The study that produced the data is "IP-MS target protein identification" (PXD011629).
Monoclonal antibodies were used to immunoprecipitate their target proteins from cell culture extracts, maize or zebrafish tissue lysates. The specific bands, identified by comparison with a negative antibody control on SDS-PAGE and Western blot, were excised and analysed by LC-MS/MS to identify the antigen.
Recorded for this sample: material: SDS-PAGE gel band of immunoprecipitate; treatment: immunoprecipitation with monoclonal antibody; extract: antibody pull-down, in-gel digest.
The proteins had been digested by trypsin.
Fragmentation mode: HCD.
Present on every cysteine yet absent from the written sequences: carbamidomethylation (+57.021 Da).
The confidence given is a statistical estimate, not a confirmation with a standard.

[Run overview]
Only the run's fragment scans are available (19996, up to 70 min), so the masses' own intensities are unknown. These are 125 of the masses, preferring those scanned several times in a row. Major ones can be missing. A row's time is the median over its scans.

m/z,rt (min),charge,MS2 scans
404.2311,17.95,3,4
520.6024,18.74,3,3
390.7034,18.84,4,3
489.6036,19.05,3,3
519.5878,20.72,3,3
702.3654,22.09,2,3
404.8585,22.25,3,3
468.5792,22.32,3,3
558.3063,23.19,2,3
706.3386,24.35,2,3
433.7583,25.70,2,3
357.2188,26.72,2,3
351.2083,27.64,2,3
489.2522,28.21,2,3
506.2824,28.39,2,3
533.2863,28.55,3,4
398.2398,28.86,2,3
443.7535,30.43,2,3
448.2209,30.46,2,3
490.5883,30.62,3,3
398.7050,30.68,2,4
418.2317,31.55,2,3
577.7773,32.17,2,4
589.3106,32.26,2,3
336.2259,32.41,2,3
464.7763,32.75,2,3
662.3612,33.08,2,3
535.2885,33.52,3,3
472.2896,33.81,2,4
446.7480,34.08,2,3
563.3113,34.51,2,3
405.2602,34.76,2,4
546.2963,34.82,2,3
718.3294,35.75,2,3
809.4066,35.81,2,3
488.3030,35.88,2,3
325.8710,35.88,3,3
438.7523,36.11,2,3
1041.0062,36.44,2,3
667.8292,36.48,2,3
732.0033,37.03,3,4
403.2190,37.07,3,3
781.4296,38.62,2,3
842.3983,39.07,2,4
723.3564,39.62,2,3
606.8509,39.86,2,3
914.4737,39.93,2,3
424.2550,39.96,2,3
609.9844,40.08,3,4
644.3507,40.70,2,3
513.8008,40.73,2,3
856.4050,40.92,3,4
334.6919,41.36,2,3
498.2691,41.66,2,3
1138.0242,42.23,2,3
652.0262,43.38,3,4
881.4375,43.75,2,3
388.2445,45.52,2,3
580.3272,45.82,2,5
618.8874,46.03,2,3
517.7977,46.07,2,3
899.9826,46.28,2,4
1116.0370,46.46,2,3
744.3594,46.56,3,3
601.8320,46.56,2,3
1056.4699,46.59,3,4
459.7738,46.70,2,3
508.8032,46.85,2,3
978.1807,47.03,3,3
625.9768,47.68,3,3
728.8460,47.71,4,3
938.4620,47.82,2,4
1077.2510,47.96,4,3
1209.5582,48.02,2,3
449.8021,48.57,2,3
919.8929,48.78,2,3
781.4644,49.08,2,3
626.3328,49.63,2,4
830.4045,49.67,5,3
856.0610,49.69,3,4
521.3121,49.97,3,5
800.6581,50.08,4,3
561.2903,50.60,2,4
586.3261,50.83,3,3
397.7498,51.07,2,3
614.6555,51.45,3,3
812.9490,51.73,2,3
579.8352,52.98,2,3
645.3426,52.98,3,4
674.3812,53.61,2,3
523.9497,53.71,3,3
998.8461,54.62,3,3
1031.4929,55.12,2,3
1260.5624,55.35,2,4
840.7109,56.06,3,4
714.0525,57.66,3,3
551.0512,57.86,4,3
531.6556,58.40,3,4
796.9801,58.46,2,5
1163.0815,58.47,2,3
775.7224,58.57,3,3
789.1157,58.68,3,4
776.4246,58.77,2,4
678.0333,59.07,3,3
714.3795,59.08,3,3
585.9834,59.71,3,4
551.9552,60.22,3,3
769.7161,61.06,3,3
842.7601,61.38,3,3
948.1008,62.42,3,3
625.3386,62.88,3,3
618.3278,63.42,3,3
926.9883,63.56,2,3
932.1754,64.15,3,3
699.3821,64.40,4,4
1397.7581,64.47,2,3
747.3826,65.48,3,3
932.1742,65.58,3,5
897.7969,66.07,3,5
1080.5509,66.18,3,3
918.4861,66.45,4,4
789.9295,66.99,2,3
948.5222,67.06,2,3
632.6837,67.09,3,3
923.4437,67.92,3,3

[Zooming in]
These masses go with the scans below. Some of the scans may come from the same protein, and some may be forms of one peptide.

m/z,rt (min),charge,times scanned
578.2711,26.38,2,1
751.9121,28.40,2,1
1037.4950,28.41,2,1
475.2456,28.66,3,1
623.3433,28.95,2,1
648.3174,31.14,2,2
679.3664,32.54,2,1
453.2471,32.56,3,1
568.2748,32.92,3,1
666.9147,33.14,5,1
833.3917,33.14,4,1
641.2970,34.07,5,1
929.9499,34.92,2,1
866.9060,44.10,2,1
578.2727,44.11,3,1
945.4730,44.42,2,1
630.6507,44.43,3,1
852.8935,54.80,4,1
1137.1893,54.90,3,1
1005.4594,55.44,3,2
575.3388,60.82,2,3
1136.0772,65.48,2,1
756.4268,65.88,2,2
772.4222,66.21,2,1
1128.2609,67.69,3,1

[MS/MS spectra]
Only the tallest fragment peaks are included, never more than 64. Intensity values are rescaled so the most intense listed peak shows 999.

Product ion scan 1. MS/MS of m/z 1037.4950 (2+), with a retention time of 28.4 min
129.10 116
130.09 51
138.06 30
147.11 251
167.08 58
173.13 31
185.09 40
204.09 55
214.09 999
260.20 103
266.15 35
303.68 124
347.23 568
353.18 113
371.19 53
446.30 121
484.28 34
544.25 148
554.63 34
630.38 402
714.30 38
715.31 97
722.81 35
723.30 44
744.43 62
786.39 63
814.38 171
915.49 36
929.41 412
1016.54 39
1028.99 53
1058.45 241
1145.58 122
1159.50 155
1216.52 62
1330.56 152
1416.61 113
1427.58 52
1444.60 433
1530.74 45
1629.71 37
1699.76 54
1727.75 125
Interpreted peaks: 147.11: y1 +K; 260.20: y2 +L; 347.23: y3 +S; 446.30: y4 +V; 630.38: y6 +PS; 744.43: y7 +N; 915.49: y9 +GN; 1016.54: y10 +T; 1145.58: y11 +E; 1530.74: y15; 544.25: b6; 715.31: b8 +GN; 814.38: b9 +V; 929.41: b10 +D; 1058.45: b11 +E; 1159.50: b12 +T; 1216.52: b13 +G; 1330.56: b14 +N; 1444.60: b15 +N; 722.81: b15++; 1727.75: b18 +PSV; 129.10: y1-H2O; 130.09: y1-NH3; 1427.58: b15-NH3; 714.30: b15-NH3++; 786.39: a9; 1416.61: a15; 1699.76: a18; 1028.99: precursor-NH3++; 167.08: PS-H2O internal; 185.09: PS internal; 371.19: PSVS internal; 484.28: PSVSL internal; 723.30: b15++ M+1
Top candidate: SRGGGEGNVDETGNNPSVSLK, high, 99%
From: Transcriptional regulator ATRX (ATRX, P46100, Homo sapiens)

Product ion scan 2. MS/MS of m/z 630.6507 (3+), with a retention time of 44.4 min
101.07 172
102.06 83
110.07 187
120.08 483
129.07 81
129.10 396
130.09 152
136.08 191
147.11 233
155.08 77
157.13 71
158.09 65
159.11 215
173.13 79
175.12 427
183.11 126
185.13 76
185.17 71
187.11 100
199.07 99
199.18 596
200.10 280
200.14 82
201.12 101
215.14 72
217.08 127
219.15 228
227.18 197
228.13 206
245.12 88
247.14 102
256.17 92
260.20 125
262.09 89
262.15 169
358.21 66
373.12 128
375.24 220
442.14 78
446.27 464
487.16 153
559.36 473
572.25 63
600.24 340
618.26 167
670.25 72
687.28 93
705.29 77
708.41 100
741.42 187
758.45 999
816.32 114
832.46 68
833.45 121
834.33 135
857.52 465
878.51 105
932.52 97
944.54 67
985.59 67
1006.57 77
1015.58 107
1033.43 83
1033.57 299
Interpreted peaks: 175.12: y1 +R; 262.15: y2 +S; 375.24: y3 +L; 446.27: y4 +A; 559.36: y5 +L; 758.45: y7 +QA; 857.52: y8 +V; 985.59: y9 +Q; 618.26: b5; 705.29: b6 +S; 834.33: b7 +E; 1033.43: b9 +AQ; 158.09: y1-NH3; 245.12: y2-NH3; 358.21: y3-NH3; 741.42: y7-NH3; 373.12: b3-H2O; 487.16: b4-H2O; 600.24: b5-H2O; 687.28: b6-H2O; 816.32: b7-H2O; 102.06: a1; 157.13: AL-CO internal; 173.13: LS-CO internal; 183.11: LS-H2O internal; 185.13: AL internal; 199.07: SE-H2O internal; 200.10: AQ internal; 200.14: NL-CO internal; 201.12: LS internal; 217.08: SE internal; 228.13: NL internal; 256.17: ALA internal; 262.09: NM[+15.9949] internal; 101.07: immonium Q
Top candidate: ENM[+15.9949]NLSEAQVQALALSR, high, 99%
From: Transcriptional regulator ATRX (ATRX, P46100, Homo sapiens)

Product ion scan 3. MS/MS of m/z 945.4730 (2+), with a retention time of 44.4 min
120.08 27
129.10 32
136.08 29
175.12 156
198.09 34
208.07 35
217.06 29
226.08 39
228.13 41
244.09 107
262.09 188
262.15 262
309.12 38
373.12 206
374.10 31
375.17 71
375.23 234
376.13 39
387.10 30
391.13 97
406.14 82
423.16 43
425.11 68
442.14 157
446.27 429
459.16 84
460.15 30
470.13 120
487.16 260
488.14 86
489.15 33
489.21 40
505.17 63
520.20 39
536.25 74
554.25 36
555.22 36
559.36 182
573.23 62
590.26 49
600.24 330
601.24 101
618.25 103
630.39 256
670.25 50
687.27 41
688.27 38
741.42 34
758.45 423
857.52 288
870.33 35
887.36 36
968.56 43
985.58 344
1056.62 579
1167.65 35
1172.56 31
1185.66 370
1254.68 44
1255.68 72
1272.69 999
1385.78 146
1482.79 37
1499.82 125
Same neutral mass as scan 2, at another charge and at about the same time. Recurring here: scan 2's y1, y2, y3, y4, y5, y7, y8 and y9.
Interpreted peaks: 175.12: y1 +R; 262.15: y2 +S; 375.23: y3 +L; 446.27: y4 +A; 559.36: y5 +L; 630.39: y6 +A; 758.45: y7 +Q; 857.52: y8 +V; 985.58: y9 +Q; 1056.62: y10 +A; 1185.66: y11 +E; 1272.69: y12 +S; 1385.78: y13 +L; 1499.82: y14 +N; 244.09: b2 +EN; 391.13: b3 +M[+15.9949]; 505.17: b4 +N; 618.25: b5 +L; 741.42: y7-NH3; 968.56: y9-NH3; 1167.65: y11-H2O; 1254.68: y12-H2O; 1482.79: y14-NH3; 226.08: b2-H2O; 373.12: b3-H2O; 374.10: b3-NH3; 487.16: b4-H2O; 554.25: b5-CH4SO; 600.24: b5-H2O; 687.27: b6-H2O; 688.27: b6-NH3; 887.36: b8-H2O; 590.26: a5; 228.13: NL internal; 262.09: NM[+15.9949] internal; 375.17: M[+15.9949]NL internal; 376.13: NM[+15.9949]N internal; 489.21: NM[+15.9949]NL internal
Top candidate: ENM[+15.9949]NLSEAQVQALALSR, high, 99%
From: Transcriptional regulator ATRX (ATRX, P46100, Homo sapiens)

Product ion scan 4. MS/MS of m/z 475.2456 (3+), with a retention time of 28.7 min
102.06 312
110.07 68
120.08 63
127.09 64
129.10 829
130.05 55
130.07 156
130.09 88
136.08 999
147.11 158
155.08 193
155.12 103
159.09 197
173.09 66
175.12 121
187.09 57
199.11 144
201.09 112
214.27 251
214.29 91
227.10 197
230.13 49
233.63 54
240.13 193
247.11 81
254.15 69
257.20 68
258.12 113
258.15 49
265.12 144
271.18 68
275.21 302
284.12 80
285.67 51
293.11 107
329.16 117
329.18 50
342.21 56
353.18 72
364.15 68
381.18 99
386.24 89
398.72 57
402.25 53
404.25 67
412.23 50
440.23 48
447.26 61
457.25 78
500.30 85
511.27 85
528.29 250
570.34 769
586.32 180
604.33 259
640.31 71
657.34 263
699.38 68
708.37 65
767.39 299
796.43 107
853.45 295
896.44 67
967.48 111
Interpreted peaks: 147.11: y1 +K; 275.21: y2 +K; 404.25: y3 +E; 604.33: y5 +EA; 767.39: y6 +Y; 896.44: y7 +E; 967.48: y8 +A; 271.18: b3 +KAA; 457.25: b4 +W; 528.29: b5 +A; 657.34: b6 +E; 129.10: y1-H2O; 130.09: y1-NH3; 257.20: y2-H2O; 386.24: y3-H2O; 586.32: y5-H2O; 254.15: b3-NH3; 127.09: b3-H2O++; 440.23: b4-NH3; 511.27: b5-NH3; 640.31: b6-NH3; 500.30: a5; 329.16: AAW internal; 329.18: AEK internal; 364.15: AEY internal; 102.06: immonium E; 136.08: immonium Y; 159.09: immonium W
Top candidate: KAAWAEYEAEKK, high, 99%
From: Transcriptional regulator ATRX (ATRX, P46100, Homo sapiens)

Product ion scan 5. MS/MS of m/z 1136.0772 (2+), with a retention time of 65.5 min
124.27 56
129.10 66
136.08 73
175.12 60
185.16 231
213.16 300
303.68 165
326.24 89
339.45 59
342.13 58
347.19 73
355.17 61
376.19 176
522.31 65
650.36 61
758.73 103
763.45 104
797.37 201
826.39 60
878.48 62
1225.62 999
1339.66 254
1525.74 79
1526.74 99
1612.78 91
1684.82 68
Interpreted peaks: 175.12: y1 +R; 522.31: y4 +SIF; 650.36: y5 +Q; 763.45: y6 +I; 878.48: y7 +D; 1225.62: y10 +PSY; 1339.66: y11 +N; 1525.74: y12 +W; 1612.78: y13 +S; 213.16: b2 +VI; 326.24: b3 +I; 185.16: a2; 376.19: IFD internal; 136.08: immonium Y; 1526.74: y12 M+1
Top candidate: VIIFDASWNPSYDIQSIFR, high, 99%
From: Transcriptional regulator ATRX (ATRX, P46100, Homo sapiens)

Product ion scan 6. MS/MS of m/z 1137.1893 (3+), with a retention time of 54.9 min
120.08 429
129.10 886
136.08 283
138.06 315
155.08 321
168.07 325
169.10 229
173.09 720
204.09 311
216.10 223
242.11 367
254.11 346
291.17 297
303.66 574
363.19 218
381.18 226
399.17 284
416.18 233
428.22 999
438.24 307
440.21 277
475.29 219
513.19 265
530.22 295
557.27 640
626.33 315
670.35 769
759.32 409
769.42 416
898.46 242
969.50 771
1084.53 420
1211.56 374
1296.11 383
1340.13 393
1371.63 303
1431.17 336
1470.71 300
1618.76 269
Interpreted peaks: 291.17: y3 +SGK; 428.22: y4 +H; 557.27: y5 +E; 670.35: y6 +L; 769.42: y7 +V; 898.46: y8 +E; 969.50: y9 +A; 1084.53: y10 +D; 1371.63: y13 +TDA; 1470.71: y14 +V; 1211.56: y21++; 1431.17: y26++; 1618.76: y30++; 173.09: b2 +AT; 129.10: y1-H2O; 155.08: b2-H2O; 242.11: b3-H2O; 416.18: b5-H2O; 530.22: b6-H2O; 169.10: PA internal; 381.18: PAPD internal; 399.17: PDW internal; 440.21: PSSPA internal; 120.08: immonium F; 136.08: immonium Y
Top candidate: ATSSSNPSSPAPDWYKDFVTDADAEVLEHSGK at M+1, fairly high, 90%
From: Transcriptional regulator ATRX (ATRX, P46100, Homo sapiens)

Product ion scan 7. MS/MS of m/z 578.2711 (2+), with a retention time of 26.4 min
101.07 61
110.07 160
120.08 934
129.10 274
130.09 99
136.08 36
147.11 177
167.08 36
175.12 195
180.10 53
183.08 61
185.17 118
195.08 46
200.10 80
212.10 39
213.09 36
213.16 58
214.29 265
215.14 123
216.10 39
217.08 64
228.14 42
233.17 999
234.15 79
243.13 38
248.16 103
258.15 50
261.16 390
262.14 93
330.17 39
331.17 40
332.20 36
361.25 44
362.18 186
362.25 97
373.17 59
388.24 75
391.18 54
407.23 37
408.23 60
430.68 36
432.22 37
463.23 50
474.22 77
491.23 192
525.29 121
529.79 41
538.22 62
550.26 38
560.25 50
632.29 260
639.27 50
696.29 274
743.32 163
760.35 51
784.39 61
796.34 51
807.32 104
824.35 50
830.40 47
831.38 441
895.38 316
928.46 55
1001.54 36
Interpreted peaks: 147.11: y1 +K; 262.14: y2 +D; 391.18: y3 +E; 538.22: y4 +M[+15.9949]; 639.27: y5 +T; 696.29: y6 +G; 824.35: y7 +Q; 895.38: y8 +A; 261.16: b2 +FL; 332.20: b3 +A; 129.10: y1-H2O; 130.09: y1-NH3; 373.17: y3-H2O; 474.22: y4-CH4SO; 632.29: y6-CH4SO; 760.35: y7-CH4SO; 807.32: y7-NH3; 831.38: y8-CH4SO; 830.40: b8-CH4SO; 233.17: a2; 200.10: AQ internal; 101.07: immonium Q; 120.08: immonium F
Top candidate: FLAQGTM[+15.9949]EDK, high, 99%
From: Transcriptional regulator ATRX (ATRX, P46100, Homo sapiens)

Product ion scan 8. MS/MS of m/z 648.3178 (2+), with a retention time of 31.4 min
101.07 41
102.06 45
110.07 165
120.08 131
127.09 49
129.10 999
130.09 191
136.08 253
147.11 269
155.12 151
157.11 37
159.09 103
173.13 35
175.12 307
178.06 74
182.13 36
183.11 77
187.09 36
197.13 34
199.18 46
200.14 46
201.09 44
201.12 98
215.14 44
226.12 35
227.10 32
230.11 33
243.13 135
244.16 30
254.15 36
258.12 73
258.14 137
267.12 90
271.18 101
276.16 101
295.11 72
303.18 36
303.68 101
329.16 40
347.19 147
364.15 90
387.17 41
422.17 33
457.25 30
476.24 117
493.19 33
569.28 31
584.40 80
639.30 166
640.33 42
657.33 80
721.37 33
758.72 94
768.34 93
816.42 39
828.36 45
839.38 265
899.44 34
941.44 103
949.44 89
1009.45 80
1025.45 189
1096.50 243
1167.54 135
Relative to scan 4, the neutral mass is about 128.09 Da lighter. Shared peaks include that scan's b3, b4, b6 and y1. Moved by the same mass: that scan's y3 to 276.16 (y2 here), y5 to 476.24 (y4 here), y6 to 639.30 (y5 here), y7 to 768.34 (y6 here), y8 to 839.38 (y7 here).
Interpreted peaks: 147.11: y1 +K; 276.16: y2 +E; 347.19: y3 +A; 476.24: y4 +E; 639.30: y5 +Y; 768.34: y6 +E; 839.38: y7 +A; 1025.45: y8 +W; 1096.50: y9 +A; 1167.54: y10 +A; 200.14: b2 +KA; 271.18: b3 +A; 457.25: b4 +W; 657.33: b6 +AE; 949.44: b8 +YE; 129.10: y1-H2O; 130.09: y1-NH3; 258.14: y2-H2O; 182.13: b2-H2O; 183.11: b2-NH3; 254.15: b3-NH3; 201.09: AE internal; 258.12: AW internal; 329.16: AAW internal; 364.15: AEY internal; 387.17: WAE internal; 493.19: AEYE internal; 102.06: immonium E; 136.08: immonium Y; 159.09: immonium W
Top candidate: KAAWAEYEAEK, high, 99%
From: Transcriptional regulator ATRX (ATRX, P46100, Homo sapiens)

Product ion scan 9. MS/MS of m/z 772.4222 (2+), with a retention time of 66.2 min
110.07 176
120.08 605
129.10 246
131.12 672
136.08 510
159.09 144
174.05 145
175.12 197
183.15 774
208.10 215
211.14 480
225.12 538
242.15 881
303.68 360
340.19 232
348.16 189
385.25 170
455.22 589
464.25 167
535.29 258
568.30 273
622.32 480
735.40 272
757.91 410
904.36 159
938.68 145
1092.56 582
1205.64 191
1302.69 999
Interpreted peaks: 464.25: y3 +VW[+31.9898]K; 535.29: y4 +A; 622.32: y5 +S; 735.40: y6 +I; 1092.56: y9 +EDI; 1205.64: y10 +L; 1302.69: y11 +P; 242.15: b2 +IQ; 129.10: y1-H2O; 348.16: y2-NH3; 225.12: b2-NH3; 183.15: PL-CO internal; 211.14: PL internal; 340.19: PLE internal; 455.22: PLED internal; 568.30: PLEDI internal; 159.09: immonium W
Top candidate: IQPLEDIISAVW[+31.9898]K, fairly high, 90%
From: Transcriptional regulator ATRX (ATRX, P46100, Homo sapiens)

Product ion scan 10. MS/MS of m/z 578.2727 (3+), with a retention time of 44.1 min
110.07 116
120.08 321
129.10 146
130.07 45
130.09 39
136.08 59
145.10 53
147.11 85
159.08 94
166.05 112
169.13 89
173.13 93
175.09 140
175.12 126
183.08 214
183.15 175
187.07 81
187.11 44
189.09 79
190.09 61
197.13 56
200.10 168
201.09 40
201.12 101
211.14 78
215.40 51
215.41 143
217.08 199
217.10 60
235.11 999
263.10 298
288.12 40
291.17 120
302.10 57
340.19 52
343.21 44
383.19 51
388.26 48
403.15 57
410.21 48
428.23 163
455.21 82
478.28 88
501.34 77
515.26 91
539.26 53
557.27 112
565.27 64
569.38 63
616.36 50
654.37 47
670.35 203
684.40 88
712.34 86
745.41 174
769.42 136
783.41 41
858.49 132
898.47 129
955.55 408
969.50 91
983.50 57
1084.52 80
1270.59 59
Interpreted peaks: 147.11: y1 +K; 291.17: y3 +SG; 428.23: y4 +H; 557.27: y5 +E; 670.35: y6 +L; 769.42: y7 +V; 969.50: y9 +AE; 1084.52: y10 +D; 1270.59: y12 +DA; 263.10: b2 +DF; 129.10: y1-H2O; 130.09: y1-NH3; 187.11: y2-NH3; 410.21: y4-H2O; 539.26: y5-H2O; 235.11: a2; 159.08: DA-CO internal; 173.13: VT-CO internal; 183.08: AE-H2O internal; 187.07: DA internal; 189.09: TD-CO internal; 201.09: AE internal; 201.12: VT internal; 217.08: TD internal; 288.12: TDA internal; 302.10: DAD internal; 403.15: TDAD internal; 110.07: immonium H; 120.08: immonium F
Top candidate: DFVTDADAEVLEHSGK, high, 99%
From: Transcriptional regulator ATRX (ATRX, P46100, Homo sapiens)

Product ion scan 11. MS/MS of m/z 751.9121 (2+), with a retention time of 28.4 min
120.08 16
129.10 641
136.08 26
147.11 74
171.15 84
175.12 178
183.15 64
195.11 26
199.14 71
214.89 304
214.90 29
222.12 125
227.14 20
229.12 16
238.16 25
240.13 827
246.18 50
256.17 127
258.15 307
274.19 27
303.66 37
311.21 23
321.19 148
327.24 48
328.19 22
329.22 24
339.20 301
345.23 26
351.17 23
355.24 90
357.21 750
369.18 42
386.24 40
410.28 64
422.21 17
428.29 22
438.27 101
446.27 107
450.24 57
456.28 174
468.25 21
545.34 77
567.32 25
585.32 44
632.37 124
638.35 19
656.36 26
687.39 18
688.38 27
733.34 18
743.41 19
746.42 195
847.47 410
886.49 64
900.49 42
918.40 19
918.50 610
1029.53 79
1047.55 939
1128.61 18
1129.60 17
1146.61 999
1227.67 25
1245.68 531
Interpreted peaks: 175.12: y1 +R; 274.19: y2 +V; 345.23: y3 +A; 446.27: y4 +T; 545.34: y5 +V; 632.37: y6 +S; 746.42: y7 +N; 847.47: y8 +T; 918.50: y9 +A; 1047.55: y10 +E; 1146.61: y11 +V; 1245.68: y12 +V; 687.39: y13++ +K; 258.15: b2 +EK; 357.21: b3 +V; 456.28: b4 +V; 585.32: b5 +E; 656.36: b6 +A; 900.49: y9-H2O; 1029.53: y10-H2O; 1128.61: y11-H2O; 1129.60: y11-NH3; 1227.67: y12-H2O; 240.13: b2-H2O; 339.20: b3-H2O; 438.27: b4-H2O; 567.32: b5-H2O; 638.35: b6-H2O; 329.22: a3; 428.29: a4; 743.41: precursor-NH3++; 171.15: VV-CO internal; 199.14: VV internal; 229.12: VE internal; 327.24: KVV internal; 328.19: VVE internal
Top candidate: EKVVEATNSVTAVR, high, 99%
From: Transcriptional regulator ATRX (ATRX, P46100, Homo sapiens)

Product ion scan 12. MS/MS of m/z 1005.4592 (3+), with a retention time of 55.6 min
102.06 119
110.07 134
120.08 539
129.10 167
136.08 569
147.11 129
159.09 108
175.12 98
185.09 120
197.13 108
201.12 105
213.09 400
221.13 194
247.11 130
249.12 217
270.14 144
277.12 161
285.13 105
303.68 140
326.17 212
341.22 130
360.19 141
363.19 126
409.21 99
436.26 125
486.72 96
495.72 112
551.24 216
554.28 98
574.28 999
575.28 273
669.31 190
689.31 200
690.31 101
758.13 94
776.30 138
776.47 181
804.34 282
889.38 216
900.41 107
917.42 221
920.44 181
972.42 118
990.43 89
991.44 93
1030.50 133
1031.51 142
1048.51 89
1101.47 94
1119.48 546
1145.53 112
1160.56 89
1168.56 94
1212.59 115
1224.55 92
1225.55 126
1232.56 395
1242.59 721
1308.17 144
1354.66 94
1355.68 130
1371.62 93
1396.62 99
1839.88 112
Interpreted peaks: 147.11: y1 +K; 363.19: y3 +SE; 574.28: y5 +PN; 689.31: y6 +D; 804.34: y7 +D; 917.42: y8 +L; 1030.50: y9 +L; 1145.53: y10 +D; 1242.59: y11 +P; 1371.62: y12 +E; 285.13: b2 +HF; 776.30: b6; 889.38: b7 +L; 990.43: b8 +T; 495.72: b8++; 1119.48: b9 +E; 1232.56: b10 +L; 129.10: y1-H2O; 1225.55: y11-NH3; 972.42: b8-H2O; 486.72: b8-H2O++; 1101.47: b9-H2O; 551.24: b9-H2O++; 1168.56: b10-CH4SO; 185.09: PD-CO internal; 213.09: PD internal; 221.13: FT-CO internal; 249.12: FT internal; 277.12: FE internal; 326.17: PDL internal; 554.28: PDLLD internal; 669.31: PDLLDD internal; 102.06: immonium E; 110.07: immonium H; 120.08: immonium F; 136.08: immonium Y; 991.44: b8 M+1; 1031.51: y9 M+1
Top candidate: HFTM[+15.9949]NELTELYTFEPDLLDDPNSEK, high, 99%
From: Transcriptional regulator ATRX (ATRX, P46100, Homo sapiens)

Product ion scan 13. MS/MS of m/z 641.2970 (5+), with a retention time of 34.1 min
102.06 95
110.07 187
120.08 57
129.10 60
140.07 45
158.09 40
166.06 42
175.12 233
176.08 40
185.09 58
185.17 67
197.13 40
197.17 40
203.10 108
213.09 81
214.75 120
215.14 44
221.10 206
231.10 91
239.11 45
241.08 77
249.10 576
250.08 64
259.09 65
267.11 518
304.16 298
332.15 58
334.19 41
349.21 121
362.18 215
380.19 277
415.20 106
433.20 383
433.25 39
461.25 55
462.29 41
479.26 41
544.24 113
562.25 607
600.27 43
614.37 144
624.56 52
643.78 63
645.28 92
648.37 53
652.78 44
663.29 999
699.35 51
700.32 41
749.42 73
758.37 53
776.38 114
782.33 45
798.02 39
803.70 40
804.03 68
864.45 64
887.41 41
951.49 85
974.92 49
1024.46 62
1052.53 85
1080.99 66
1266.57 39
Interpreted peaks: 175.12: y1 +R; 304.16: y2 +E; 433.20: y3 +E; 562.25: y4 +E; 663.29: y5 +T; 332.15: y5++; 776.38: y6 +L; 267.11: b2 +EH; 380.19: b3 +I; 479.26: b4 +V; 699.35: b6 +GY; 652.78: b11++; 158.09: y1-NH3; 415.20: y3-H2O; 544.24: y4-H2O; 645.28: y5-H2O; 758.37: y6-H2O; 887.41: y7-H2O; 249.10: b2-H2O; 362.18: b3-H2O; 461.25: b4-H2O; 600.27: b10-H2O++; 643.78: b11-H2O++; 700.32: b12-H2O++; 102.06: a1; 239.11: a2; 197.13: LT-H2O internal; 203.10: TE-CO internal; 213.09: TE-H2O internal; 215.14: LT internal; 231.10: TE internal; 241.08: EE-H2O internal; 259.09: EE internal; 110.07: immonium H
Top candidate: EHIVGYHEHDSLLDHKEEEELTEEER, fairly high, 90%
From: Transcriptional regulator ATRX (ATRX, P46100, Homo sapiens)

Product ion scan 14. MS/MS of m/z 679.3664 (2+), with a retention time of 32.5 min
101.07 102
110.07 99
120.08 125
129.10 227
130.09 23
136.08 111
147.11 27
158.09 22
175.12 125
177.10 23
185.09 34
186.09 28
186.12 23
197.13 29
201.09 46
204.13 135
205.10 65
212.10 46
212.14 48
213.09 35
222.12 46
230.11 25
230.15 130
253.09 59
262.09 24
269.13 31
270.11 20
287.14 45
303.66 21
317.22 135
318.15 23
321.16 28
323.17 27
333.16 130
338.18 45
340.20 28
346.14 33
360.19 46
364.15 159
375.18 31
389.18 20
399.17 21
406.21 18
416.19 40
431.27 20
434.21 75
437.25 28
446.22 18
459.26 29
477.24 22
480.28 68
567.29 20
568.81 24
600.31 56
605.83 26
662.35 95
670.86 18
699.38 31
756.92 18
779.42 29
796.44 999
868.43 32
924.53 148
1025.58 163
Interpreted peaks: 175.12: y1 +R; 338.18: y2 +Y; 437.25: y3 +V; 600.31: y4 +Y; 699.38: y5 +V; 796.44: y6 +P; 924.53: y7 +K; 1025.58: y8 +T; 605.83: y10++ +GQ; 205.10: b2 +FG; 333.16: b3 +Q; 434.21: b4 +T; 158.09: y1-NH3; 321.16: y2-NH3; 779.42: y6-NH3; 568.81: y9-NH3++; 416.19: b4-H2O; 177.10: a2; 406.21: a4; 186.09: GQ internal; 197.13: PV internal; 212.10: QT-H2O internal; 212.14: TK-H2O internal; 230.11: QT internal; 230.15: TK internal; 269.13: GQT-H2O internal; 287.14: GQT internal; 360.19: PVY internal; 459.26: PVYV internal; 101.07: immonium Q; 120.08: immonium F; 136.08: immonium Y
Top candidate: FGQTKPVYVYR, high, 99%
From: Transcriptional regulator ATRX (ATRX, P46100, Homo sapiens)

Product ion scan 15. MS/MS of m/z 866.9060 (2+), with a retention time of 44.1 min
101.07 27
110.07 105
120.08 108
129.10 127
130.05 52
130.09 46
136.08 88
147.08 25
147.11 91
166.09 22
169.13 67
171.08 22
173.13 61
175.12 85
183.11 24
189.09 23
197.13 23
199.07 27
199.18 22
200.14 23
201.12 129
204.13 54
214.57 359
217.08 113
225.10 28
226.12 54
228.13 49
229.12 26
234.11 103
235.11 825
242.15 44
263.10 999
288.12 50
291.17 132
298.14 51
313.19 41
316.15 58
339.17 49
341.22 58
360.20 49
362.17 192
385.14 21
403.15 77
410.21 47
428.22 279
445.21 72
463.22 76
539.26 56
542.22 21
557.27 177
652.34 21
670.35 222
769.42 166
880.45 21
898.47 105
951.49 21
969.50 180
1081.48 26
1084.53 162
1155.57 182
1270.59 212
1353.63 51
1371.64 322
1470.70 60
The same neutral mass as scan 10, in a different charge state and at about the same time. The peaks in common include scan 10's y3, y4, y5, y6, y7, y9, y10 and y12.
Interpreted peaks: 147.11: y1 +K; 204.13: y2 +G; 291.17: y3 +S; 428.22: y4 +H; 557.27: y5 +E; 670.35: y6 +L; 769.42: y7 +V; 898.47: y8 +E; 969.50: y9 +A; 1084.53: y10 +D; 1155.57: y11 +A; 1270.59: y12 +D; 1371.64: y13 +T; 1470.70: y14 +V; 263.10: b2 +DF; 362.17: b3 +V; 463.22: b4 +T; 129.10: y1-H2O; 130.09: y1-NH3; 410.21: y4-H2O; 539.26: y5-H2O; 652.34: y6-H2O; 880.45: y8-H2O; 951.49: y9-H2O; 1353.63: y13-H2O; 445.21: b4-H2O; 235.11: a2; 173.13: VT-CO internal; 183.11: VT-H2O internal; 189.09: TD-CO internal; 199.07: TD-H2O internal; 201.12: VT internal; 217.08: TD internal; 225.10: HS internal; 229.12: EV internal; 288.12: TDA internal; 298.14: VTD-H2O internal; 316.15: VTD internal; 403.15: TDAD internal; 110.07: immonium H; 120.08: immonium F
Top candidate: DFVTDADAEVLEHSGK, high, 99%
From: Transcriptional regulator ATRX (ATRX, P46100, Homo sapiens)

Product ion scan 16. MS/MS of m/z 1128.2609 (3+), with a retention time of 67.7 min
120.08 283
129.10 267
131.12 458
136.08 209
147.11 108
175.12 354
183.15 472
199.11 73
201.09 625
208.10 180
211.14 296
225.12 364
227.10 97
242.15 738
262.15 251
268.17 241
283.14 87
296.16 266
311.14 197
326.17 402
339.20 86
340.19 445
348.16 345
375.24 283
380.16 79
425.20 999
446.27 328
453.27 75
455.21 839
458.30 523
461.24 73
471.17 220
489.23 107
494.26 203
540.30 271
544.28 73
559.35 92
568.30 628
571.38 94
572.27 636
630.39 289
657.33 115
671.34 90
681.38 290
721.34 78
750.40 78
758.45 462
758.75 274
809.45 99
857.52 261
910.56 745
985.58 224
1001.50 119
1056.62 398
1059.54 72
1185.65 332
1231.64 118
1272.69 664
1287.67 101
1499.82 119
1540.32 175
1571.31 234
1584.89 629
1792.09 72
Against scan 3, the neutral mass is about 1492.83 Da heavier. The peaks in common include scan 3's y6, y7, y8, y9, y10, y11, y12 and y14.
Interpreted peaks: 175.12: y1 +R; 262.15: y2 +S; 375.24: y3 +L; 446.27: y4 +A; 559.35: y5 +L; 630.39: y6 +A; 758.45: y7 +Q; 857.52: y8 +V; 985.58: y9 +Q; 1056.62: y10 +A; 1185.65: y11 +E; 1272.69: y12 +S; 1499.82: y14 +NL; 750.40: y14++; 1287.67: y23++; 1571.31: y28++; 242.15: b2 +IQ; 339.20: b3 +P; 809.45: b7; 225.12: b2-NH3; 340.19: PLE internal; 455.21: PLED internal; 568.30: PLEDI internal; 681.38: PLEDII internal
Top candidate: IQPLEDIISAVWKENM[+15.9949]NLSEAQVQALALSR, high, 99%
From: Transcriptional regulator ATRX (ATRX, P46100, Homo sapiens)

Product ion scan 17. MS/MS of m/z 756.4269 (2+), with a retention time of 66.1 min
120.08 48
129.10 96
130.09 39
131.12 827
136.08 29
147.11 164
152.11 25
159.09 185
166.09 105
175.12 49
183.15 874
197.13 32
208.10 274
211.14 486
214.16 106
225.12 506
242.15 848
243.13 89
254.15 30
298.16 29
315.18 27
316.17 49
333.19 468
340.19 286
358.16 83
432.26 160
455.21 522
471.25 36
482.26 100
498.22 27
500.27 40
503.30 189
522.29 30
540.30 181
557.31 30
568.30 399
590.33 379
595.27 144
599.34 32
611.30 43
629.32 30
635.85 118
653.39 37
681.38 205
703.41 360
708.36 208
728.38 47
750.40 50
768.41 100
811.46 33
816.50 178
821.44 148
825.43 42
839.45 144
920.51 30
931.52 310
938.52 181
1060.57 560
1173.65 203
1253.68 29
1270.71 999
Compared with scan 9, the neutral mass is about 31.99 Da lighter. Recurring here: that scan's b2. Shifted by that mass: that scan's y3 to 432.26, y4 to 503.30, y5 to 590.33, y6 to 703.41, y9 to 1060.57.
Interpreted peaks: 147.11: y1 +K; 333.19: y2 +W; 432.26: y3 +V; 503.30: y4 +A; 590.33: y5 +S; 703.41: y6 +I; 816.50: y7 +I; 931.52: y8 +D; 1060.57: y9 +E; 1173.65: y10 +L; 1270.71: y11 +P; 635.85: y11++; 242.15: b2 +IQ; 129.10: y1-H2O; 130.09: y1-NH3; 315.18: y2-H2O; 316.17: y2-NH3; 1253.68: y11-NH3; 225.12: b2-NH3; 214.16: a2; 183.15: PL-CO internal; 211.14: PL internal; 243.13: LE internal; 340.19: PLE internal; 358.16: LED internal; 455.21: PLED internal; 471.25: LEDI internal; 568.30: PLEDI internal; 681.38: PLEDII internal; 159.09: immonium W
Top candidate: IQPLEDIISAVWK, high, 99%
From: Transcriptional regulator ATRX (ATRX, P46100, Homo sapiens)

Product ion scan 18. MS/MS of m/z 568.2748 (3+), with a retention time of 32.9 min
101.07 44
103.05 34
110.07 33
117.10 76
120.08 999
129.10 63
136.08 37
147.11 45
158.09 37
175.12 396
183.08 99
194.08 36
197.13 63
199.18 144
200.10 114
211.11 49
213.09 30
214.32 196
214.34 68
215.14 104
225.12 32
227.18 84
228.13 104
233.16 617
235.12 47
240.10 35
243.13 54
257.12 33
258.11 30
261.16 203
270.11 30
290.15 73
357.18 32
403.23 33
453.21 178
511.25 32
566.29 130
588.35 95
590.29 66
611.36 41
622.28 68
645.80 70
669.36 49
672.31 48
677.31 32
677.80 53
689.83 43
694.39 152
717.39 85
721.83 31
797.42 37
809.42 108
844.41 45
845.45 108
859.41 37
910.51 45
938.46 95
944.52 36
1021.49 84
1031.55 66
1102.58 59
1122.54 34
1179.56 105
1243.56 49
Relative to scan 7, this peptide measures about 547.27 Da heavier. Shared peaks include that scan's b2. Moved by the same mass: that scan's y1 to 694.39 (y5 here), y2 to 809.42 (y6 here), y3 to 938.46 (y7 here), y6 to 1243.56 (y10 here).
Interpreted peaks: 175.12: y1 +R; 290.15: y2 +D; 453.21: y3 +Y; 566.29: y4 +I; 694.39: y5 +K; 809.42: y6 +D; 938.46: y7 +E; 1243.56: y10 +GTM[+15.9949]; 622.28: y10++; 721.83: y12++ +AQ; 261.16: b2 +FL; 158.09: y1-NH3; 1021.49: y8-CH4SO; 1122.54: y9-CH4SO; 1179.56: y10-CH4SO; 590.29: y10-CH4SO++; 677.31: y11-H2O++; 677.80: y11-NH3++; 689.83: y12-CH4SO++; 233.16: a2; 200.10: AQ internal; 257.12: AQG internal; 101.07: immonium Q; 120.08: immonium F; 136.08: immonium Y
Top candidate: FLAQGTM[+15.9949]EDKIYDR, high, 99%
From: Transcriptional regulator ATRX (ATRX, P46100, Homo sapiens)
Likely co-fragmented peptide: VQELEASVQEGKLDR (3+), giving 228.13: b2; 357.18: b3; 403.23: y3; 588.35: y5; 717.39: y6; 845.45: y7; 944.52: y8; 1031.55: y9; 1102.58: y10

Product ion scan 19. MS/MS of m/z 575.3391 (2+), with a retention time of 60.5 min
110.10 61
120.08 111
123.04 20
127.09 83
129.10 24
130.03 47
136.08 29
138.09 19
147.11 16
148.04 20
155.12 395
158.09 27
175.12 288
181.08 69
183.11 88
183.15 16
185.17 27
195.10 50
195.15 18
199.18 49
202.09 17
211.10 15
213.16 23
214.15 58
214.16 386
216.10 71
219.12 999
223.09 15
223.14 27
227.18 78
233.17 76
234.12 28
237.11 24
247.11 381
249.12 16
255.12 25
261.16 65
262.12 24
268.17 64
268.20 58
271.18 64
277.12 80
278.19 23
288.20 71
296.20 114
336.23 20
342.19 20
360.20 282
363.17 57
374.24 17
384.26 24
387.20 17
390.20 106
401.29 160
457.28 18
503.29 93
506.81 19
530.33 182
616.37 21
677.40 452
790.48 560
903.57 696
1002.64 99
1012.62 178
Interpreted peaks: 175.12: y1 +R; 288.20: y2 +L; 401.29: y3 +I; 530.33: y4 +E; 677.40: y5 +F; 790.48: y6 +L; 903.57: y7 +L; 1002.64: y8 +V; 247.11: b2 +M[+15.9949]V; 360.20: b3 +L; 158.09: y1-NH3; 271.18: y2-NH3; 384.26: y3-NH3; 183.11: b2-CH4SO; 296.20: b3-CH4SO; 342.19: b3-H2O; 219.12: a2; 185.17: VL-CO internal; 199.18: LL-CO internal; 213.16: VL internal; 227.18: LL internal; 233.17: LF-CO internal; 249.12: FE-CO internal; 261.16: LF internal; 277.12: FE internal; 374.24: LLF internal; 390.20: LFE internal; 503.29: LLFE internal; 120.08: immonium F
Top candidate: M[+15.9949]VLLFEILR, high, 99%
From: Transcriptional regulator ATRX (ATRX, P46100, Homo sapiens)

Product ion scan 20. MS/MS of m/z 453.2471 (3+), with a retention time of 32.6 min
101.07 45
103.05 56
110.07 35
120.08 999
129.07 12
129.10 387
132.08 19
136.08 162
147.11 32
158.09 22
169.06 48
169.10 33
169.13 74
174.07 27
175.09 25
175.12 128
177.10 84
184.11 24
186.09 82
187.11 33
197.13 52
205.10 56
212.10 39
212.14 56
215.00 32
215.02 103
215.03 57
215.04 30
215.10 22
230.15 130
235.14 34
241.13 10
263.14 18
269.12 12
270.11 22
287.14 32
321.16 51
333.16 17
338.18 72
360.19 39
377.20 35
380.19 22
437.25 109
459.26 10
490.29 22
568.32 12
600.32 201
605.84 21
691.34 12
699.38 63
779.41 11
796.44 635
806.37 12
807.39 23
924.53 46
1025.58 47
The same neutral mass as scan 14, at another charge and at about the same time. Shared peaks include that scan's y2, y3, y4, y5, y6, y7, y8 and y10++.
Interpreted peaks: 175.12: y1 +R; 338.18: y2 +Y; 437.25: y3 +V; 600.32: y4 +Y; 699.38: y5 +V; 796.44: y6 +P; 924.53: y7 +K; 1025.58: y8 +T; 605.84: y10++ +GQ; 205.10: b2 +FG; 333.16: b3 +Q; 158.09: y1-NH3; 321.16: y2-NH3; 779.41: y6-NH3; 568.32: y9-H2O++; 177.10: a2; 169.13: PV-CO internal; 186.09: GQ internal; 197.13: PV internal; 212.14: TK-H2O internal; 230.15: TK internal; 235.14: VY-CO internal; 263.14: VY internal; 269.12: GQT-H2O internal; 287.14: GQT internal; 360.19: PVY internal; 459.26: PVYV internal; 101.07: immonium Q; 120.08: immonium F; 136.08: immonium Y
Top candidate: FGQTKPVYVYR, high, 99%
From: Transcriptional regulator ATRX (ATRX, P46100, Homo sapiens)

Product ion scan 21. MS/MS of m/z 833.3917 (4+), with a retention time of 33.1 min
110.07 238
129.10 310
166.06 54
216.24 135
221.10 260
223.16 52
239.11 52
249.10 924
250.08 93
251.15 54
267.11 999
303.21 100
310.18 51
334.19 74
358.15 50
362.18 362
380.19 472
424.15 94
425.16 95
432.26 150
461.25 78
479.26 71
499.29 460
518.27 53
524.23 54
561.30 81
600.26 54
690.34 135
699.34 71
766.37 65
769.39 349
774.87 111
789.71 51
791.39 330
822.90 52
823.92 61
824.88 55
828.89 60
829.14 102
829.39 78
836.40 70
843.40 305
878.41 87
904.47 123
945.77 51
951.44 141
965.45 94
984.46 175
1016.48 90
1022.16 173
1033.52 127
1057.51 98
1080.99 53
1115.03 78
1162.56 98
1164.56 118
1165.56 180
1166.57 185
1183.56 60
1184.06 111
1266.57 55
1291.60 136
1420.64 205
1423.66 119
Compared with scan 13, the neutral mass is about 128.09 Da heavier. The peaks in common include scan 13's b2, b3, b4 and b6. Moved by the same mass: that scan's y1 to 303.21 (y2 here), y2 to 432.26 (y3 here), y3 to 561.30 (y4 here), y4 to 690.34 (y5 here), y5 to 791.39 (y6 here).
Interpreted peaks: 303.21: y2 +RK; 432.26: y3 +E; 561.30: y4 +E; 690.34: y5 +E; 791.39: y6 +T; 904.47: y7 +L; 1033.52: y8 +E; 1162.56: y9 +E; 1291.60: y10 +E; 1420.64: y11 +E; 774.87: y12++ +K; 843.40: y13++ +H; 1057.51: y17++; 1115.03: y18++ +D; 1183.56: y19++ +H; 951.44: y23+++; 984.46: y24+++ +V; 1022.16: y25+++ +I; 267.11: b2 +EH; 380.19: b3 +I; 479.26: b4 +V; 699.34: b6 +GY; 836.40: b7 +H; 965.45: b8 +E; 129.10: y1-H2O; 1016.48: y8-NH3; 766.37: y12-NH3++; 249.10: b2-H2O; 362.18: b3-H2O; 461.25: b4-H2O; 518.27: b5-H2O; 600.26: b10-H2O++; 239.11: a2; 828.89: precursor-H2O++++; 829.14: precursor-NH3++++; 223.16: HI-CO internal; 251.15: HI internal; 358.15: GYH internal; 110.07: immonium H; 829.39: precursor-NH3++++ M+1; 1184.06: y19++ M+1
Top candidate: EHIVGYHEHDSLLDHKEEEELTEEERK, high, 99%
From: Transcriptional regulator ATRX (ATRX, P46100, Homo sapiens)

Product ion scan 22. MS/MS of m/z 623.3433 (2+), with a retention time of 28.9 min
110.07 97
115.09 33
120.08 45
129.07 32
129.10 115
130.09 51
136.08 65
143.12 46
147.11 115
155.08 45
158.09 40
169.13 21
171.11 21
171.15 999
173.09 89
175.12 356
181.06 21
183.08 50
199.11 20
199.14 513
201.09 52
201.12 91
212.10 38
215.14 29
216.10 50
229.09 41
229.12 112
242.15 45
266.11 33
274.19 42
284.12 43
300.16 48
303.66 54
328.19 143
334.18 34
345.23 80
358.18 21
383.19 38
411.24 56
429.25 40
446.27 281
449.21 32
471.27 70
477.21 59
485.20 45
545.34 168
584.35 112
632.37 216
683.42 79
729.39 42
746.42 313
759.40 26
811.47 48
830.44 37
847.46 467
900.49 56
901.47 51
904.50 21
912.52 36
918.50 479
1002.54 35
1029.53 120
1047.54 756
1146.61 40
Compared with scan 11, the neutral mass is about 257.14 Da lighter. Recurring here: scan 11's y4, y5, y6, y7, y8, y9, y10 and y11. Shifted by that mass: that scan's b4 to 199.14 (b2 here), b5 to 328.19 (b3 here).
Interpreted peaks: 175.12: y1 +R; 274.19: y2 +V; 345.23: y3 +A; 446.27: y4 +T; 545.34: y5 +V; 632.37: y6 +S; 746.42: y7 +N; 847.46: y8 +T; 918.50: y9 +A; 1047.54: y10 +E; 1146.61: y11 +V; 199.14: b2 +VV; 328.19: b3 +E; 158.09: y1-NH3; 429.25: y4-NH3; 729.39: y7-NH3; 830.44: y8-NH3; 900.49: y9-H2O; 1029.53: y10-H2O; 171.15: a2; 143.12: AV-CO internal; 155.08: AT-H2O internal; 171.11: AV internal; 173.09: AT internal; 183.08: EA-H2O internal; 201.09: EA internal; 201.12: VT internal; 216.10: TN internal; 229.12: VE internal; 300.16: VEA internal
Top candidate: VVEATNSVTAVR, high, 99%
From: Transcriptional regulator ATRX (ATRX, P46100, Homo sapiens)

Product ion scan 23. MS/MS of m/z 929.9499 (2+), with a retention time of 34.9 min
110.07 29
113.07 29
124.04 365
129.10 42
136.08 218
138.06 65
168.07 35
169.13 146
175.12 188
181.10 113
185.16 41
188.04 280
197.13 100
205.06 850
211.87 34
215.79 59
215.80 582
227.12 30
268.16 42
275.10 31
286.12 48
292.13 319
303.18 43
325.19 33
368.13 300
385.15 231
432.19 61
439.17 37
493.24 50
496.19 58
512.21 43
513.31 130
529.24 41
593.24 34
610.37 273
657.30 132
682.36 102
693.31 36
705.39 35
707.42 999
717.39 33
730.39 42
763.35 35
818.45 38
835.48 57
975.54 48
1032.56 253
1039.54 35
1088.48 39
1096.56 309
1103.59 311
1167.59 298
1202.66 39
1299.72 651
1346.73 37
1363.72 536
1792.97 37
Interpreted peaks: 175.12: y1 +R; 303.18: y2 +Q; 513.31: y4 +PL; 610.37: y5 +P; 707.42: y6 +P; 835.48: y7 +Q; 1039.54: y9 +GM[+15.9949]; 1096.56: y10 +G; 1167.59: y11 +A; 1363.72: y13 +PV; 682.36: y13++; 205.06: b2 +GM[+15.9949]; 368.13: b3 +Y; 496.19: b4 +Q; 593.24: b5 +P; 763.35: b7 +VA; 818.45: y7-NH3; 975.54: y9-CH4SO; 1032.56: y10-CH4SO; 1103.59: y11-CH4SO; 1202.66: y12-CH4SO; 1299.72: y13-CH4SO; 432.19: b4-CH4SO; 529.24: b5-CH4SO; 1088.48: b11-CH4SO; 169.13: PV-CO internal; 197.13: PV internal; 268.16: PVA internal; 292.13: YQ internal; 325.19: QPV internal; 439.17: M[+15.9949]YQ internal; 136.08: immonium Y
Top candidate: GM[+15.9949]YQPVAGGM[+15.9949]QPPPLQR, high, 99%
From: Transcriptional regulator ATRX (ATRX, P46100, Homo sapiens)

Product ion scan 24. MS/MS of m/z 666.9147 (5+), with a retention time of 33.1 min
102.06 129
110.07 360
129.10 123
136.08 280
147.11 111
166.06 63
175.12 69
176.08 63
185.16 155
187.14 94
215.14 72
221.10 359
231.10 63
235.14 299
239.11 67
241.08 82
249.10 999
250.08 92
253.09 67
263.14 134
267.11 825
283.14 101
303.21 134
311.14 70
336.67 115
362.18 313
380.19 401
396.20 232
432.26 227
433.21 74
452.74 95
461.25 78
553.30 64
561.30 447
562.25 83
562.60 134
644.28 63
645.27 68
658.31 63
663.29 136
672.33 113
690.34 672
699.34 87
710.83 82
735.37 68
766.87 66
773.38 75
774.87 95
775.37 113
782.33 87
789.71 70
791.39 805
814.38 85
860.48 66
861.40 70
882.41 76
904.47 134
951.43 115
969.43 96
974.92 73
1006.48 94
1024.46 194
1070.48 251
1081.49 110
The same neutral mass as scan 21, at another charge and at about the same time. Shared peaks include scan 21's y2, y3, y4, y5, y6, y7, y12++ and y23+++.
Interpreted peaks: 147.11: y1 +K; 303.21: y2 +R; 432.26: y3 +E; 561.30: y4 +E; 690.34: y5 +E; 791.39: y6 +T; 396.20: y6++; 904.47: y7 +L; 452.74: y7++; 710.83: y11++; 774.87: y12++ +K; 562.60: y13+++ +H; 951.43: y23+++; 267.11: b2 +EH; 380.19: b3 +I; 699.34: b6 +VGY; 129.10: y1-H2O; 672.33: y5-H2O; 336.67: y5-H2O++; 773.38: y6-H2O; 249.10: b2-H2O; 362.18: b3-H2O; 461.25: b4-H2O; 814.38: b14-H2O++; 102.06: a1; 239.11: a2; 187.14: LT-CO internal; 215.14: LT internal; 231.10: TE internal; 253.09: HD internal; 110.07: immonium H; 136.08: immonium Y; 775.37: y12++ M+1
Top candidate: EHIVGYHEHDSLLDHKEEEELTEEERK, high, 99%
From: Transcriptional regulator ATRX (ATRX, P46100, Homo sapiens)

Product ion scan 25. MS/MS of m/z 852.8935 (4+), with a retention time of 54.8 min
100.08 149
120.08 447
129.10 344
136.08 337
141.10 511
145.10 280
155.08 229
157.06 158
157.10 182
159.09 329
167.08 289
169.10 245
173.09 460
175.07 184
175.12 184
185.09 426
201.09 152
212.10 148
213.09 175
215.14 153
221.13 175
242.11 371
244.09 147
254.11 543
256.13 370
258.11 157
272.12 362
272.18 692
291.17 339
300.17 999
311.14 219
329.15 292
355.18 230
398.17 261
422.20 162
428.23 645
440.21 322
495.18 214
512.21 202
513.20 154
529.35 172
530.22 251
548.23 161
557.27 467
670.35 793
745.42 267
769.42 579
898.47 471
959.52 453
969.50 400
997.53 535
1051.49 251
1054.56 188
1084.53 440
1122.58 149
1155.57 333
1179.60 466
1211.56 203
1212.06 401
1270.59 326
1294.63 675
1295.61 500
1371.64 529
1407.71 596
Against scan 15, this peptide measures about 1675.75 Da heavier. The peaks in common include that scan's y6, y7, y8, y9, y10, y11, y12 and y13.
Interpreted peaks: 291.17: y3 +SGK; 428.23: y4 +H; 557.27: y5 +E; 670.35: y6 +L; 769.42: y7 +V; 898.47: y8 +E; 969.50: y9 +A; 1084.53: y10 +D; 1155.57: y11 +A; 1270.59: y12 +D; 1371.64: y13 +T; 1211.56: y21++; 1295.61: y23++ +PA; 173.09: b2 +AT; 548.23: b6; 129.10: y1-H2O; 155.08: b2-H2O; 242.11: b3-H2O; 329.15: b4-H2O; 530.22: b6-H2O; 145.10: a2; 141.10: PA-CO internal; 157.06: SS-H2O internal; 157.10: PS-CO internal; 167.08: PS-H2O internal; 169.10: PA internal; 175.07: SS internal; 185.09: PS internal; 201.09: AE internal; 212.10: NP internal; 213.09: PD internal; 254.11: PSS-H2O internal; 256.13: SPA internal; 258.11: ADA internal; 272.12: PSS internal; 440.21: PSSPA internal; 120.08: immonium F; 136.08: immonium Y; 159.09: immonium W; 1212.06: y21++ M+1
Top candidate: ATSSSNPSSPAPDWYKDFVTDADAEVLEHSGK, fairly high, 90%
From: Transcriptional regulator ATRX (ATRX, P46100, Homo sapiens)

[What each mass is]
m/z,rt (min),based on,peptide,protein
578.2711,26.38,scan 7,FLAQGTM[+15.9949]EDK,ATRX
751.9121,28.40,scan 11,EKVVEATNSVTAVR,ATRX
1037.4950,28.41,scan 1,SRGGGEGNVDETGNNPSVSLK,ATRX
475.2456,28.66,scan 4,KAAWAEYEAEKK,ATRX
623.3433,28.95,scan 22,VVEATNSVTAVR,ATRX
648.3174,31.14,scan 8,KAAWAEYEAEK,ATRX
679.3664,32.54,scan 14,FGQTKPVYVYR,ATRX
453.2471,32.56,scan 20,FGQTKPVYVYR,ATRX
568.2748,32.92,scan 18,FLAQGTM[+15.9949]EDKIYDR,ATRX
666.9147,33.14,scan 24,EHIVGYHEHDSLLDHKEEEELTEEERK,ATRX
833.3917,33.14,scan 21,EHIVGYHEHDSLLDHKEEEELTEEERK,ATRX
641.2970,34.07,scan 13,EHIVGYHEHDSLLDHKEEEELTEEER,ATRX
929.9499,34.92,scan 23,GM[+15.9949]YQPVAGGM[+15.9949]QPPPLQR,ATRX
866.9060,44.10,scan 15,DFVTDADAEVLEHSGK,ATRX
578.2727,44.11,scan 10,DFVTDADAEVLEHSGK,ATRX
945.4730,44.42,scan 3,ENM[+15.9949]NLSEAQVQALALSR,ATRX
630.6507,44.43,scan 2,ENM[+15.9949]NLSEAQVQALALSR,ATRX
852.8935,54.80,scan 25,ATSSSNPSSPAPDWYKDFVTDADAEVLEHSGK,ATRX
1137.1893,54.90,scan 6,ATSSSNPSSPAPDWYKDFVTDADAEVLEHSGK at M+1,ATRX
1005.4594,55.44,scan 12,HFTM[+15.9949]NELTELYTFEPDLLDDPNSEK,ATRX
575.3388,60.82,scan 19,M[+15.9949]VLLFEILR,ATRX
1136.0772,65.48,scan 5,VIIFDASWNPSYDIQSIFR,ATRX
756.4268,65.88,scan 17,IQPLEDIISAVWK,ATRX
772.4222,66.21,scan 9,IQPLEDIISAVW[+31.9898]K,ATRX
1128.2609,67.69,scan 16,IQPLEDIISAVWKENM[+15.9949]NLSEAQVQALALSR,ATRX

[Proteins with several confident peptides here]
- Scans 1, 2, 3, 4, 5, 6, 7, 8, 9, 10, 11, 12, 13, 14, 15, 16, 17, 18, 19, 20, 21, 22, 23, 24 and 25: 19 peptides of Transcriptional regulator ATRX (ATRX, P46100, Homo sapiens). These scans cover residues 1962-1982, 1988-2028, 2132-2150, 2154-2178, 2198-2222, 2246-2283, 2333-2376 and 2458-2474 of its 2492 residues.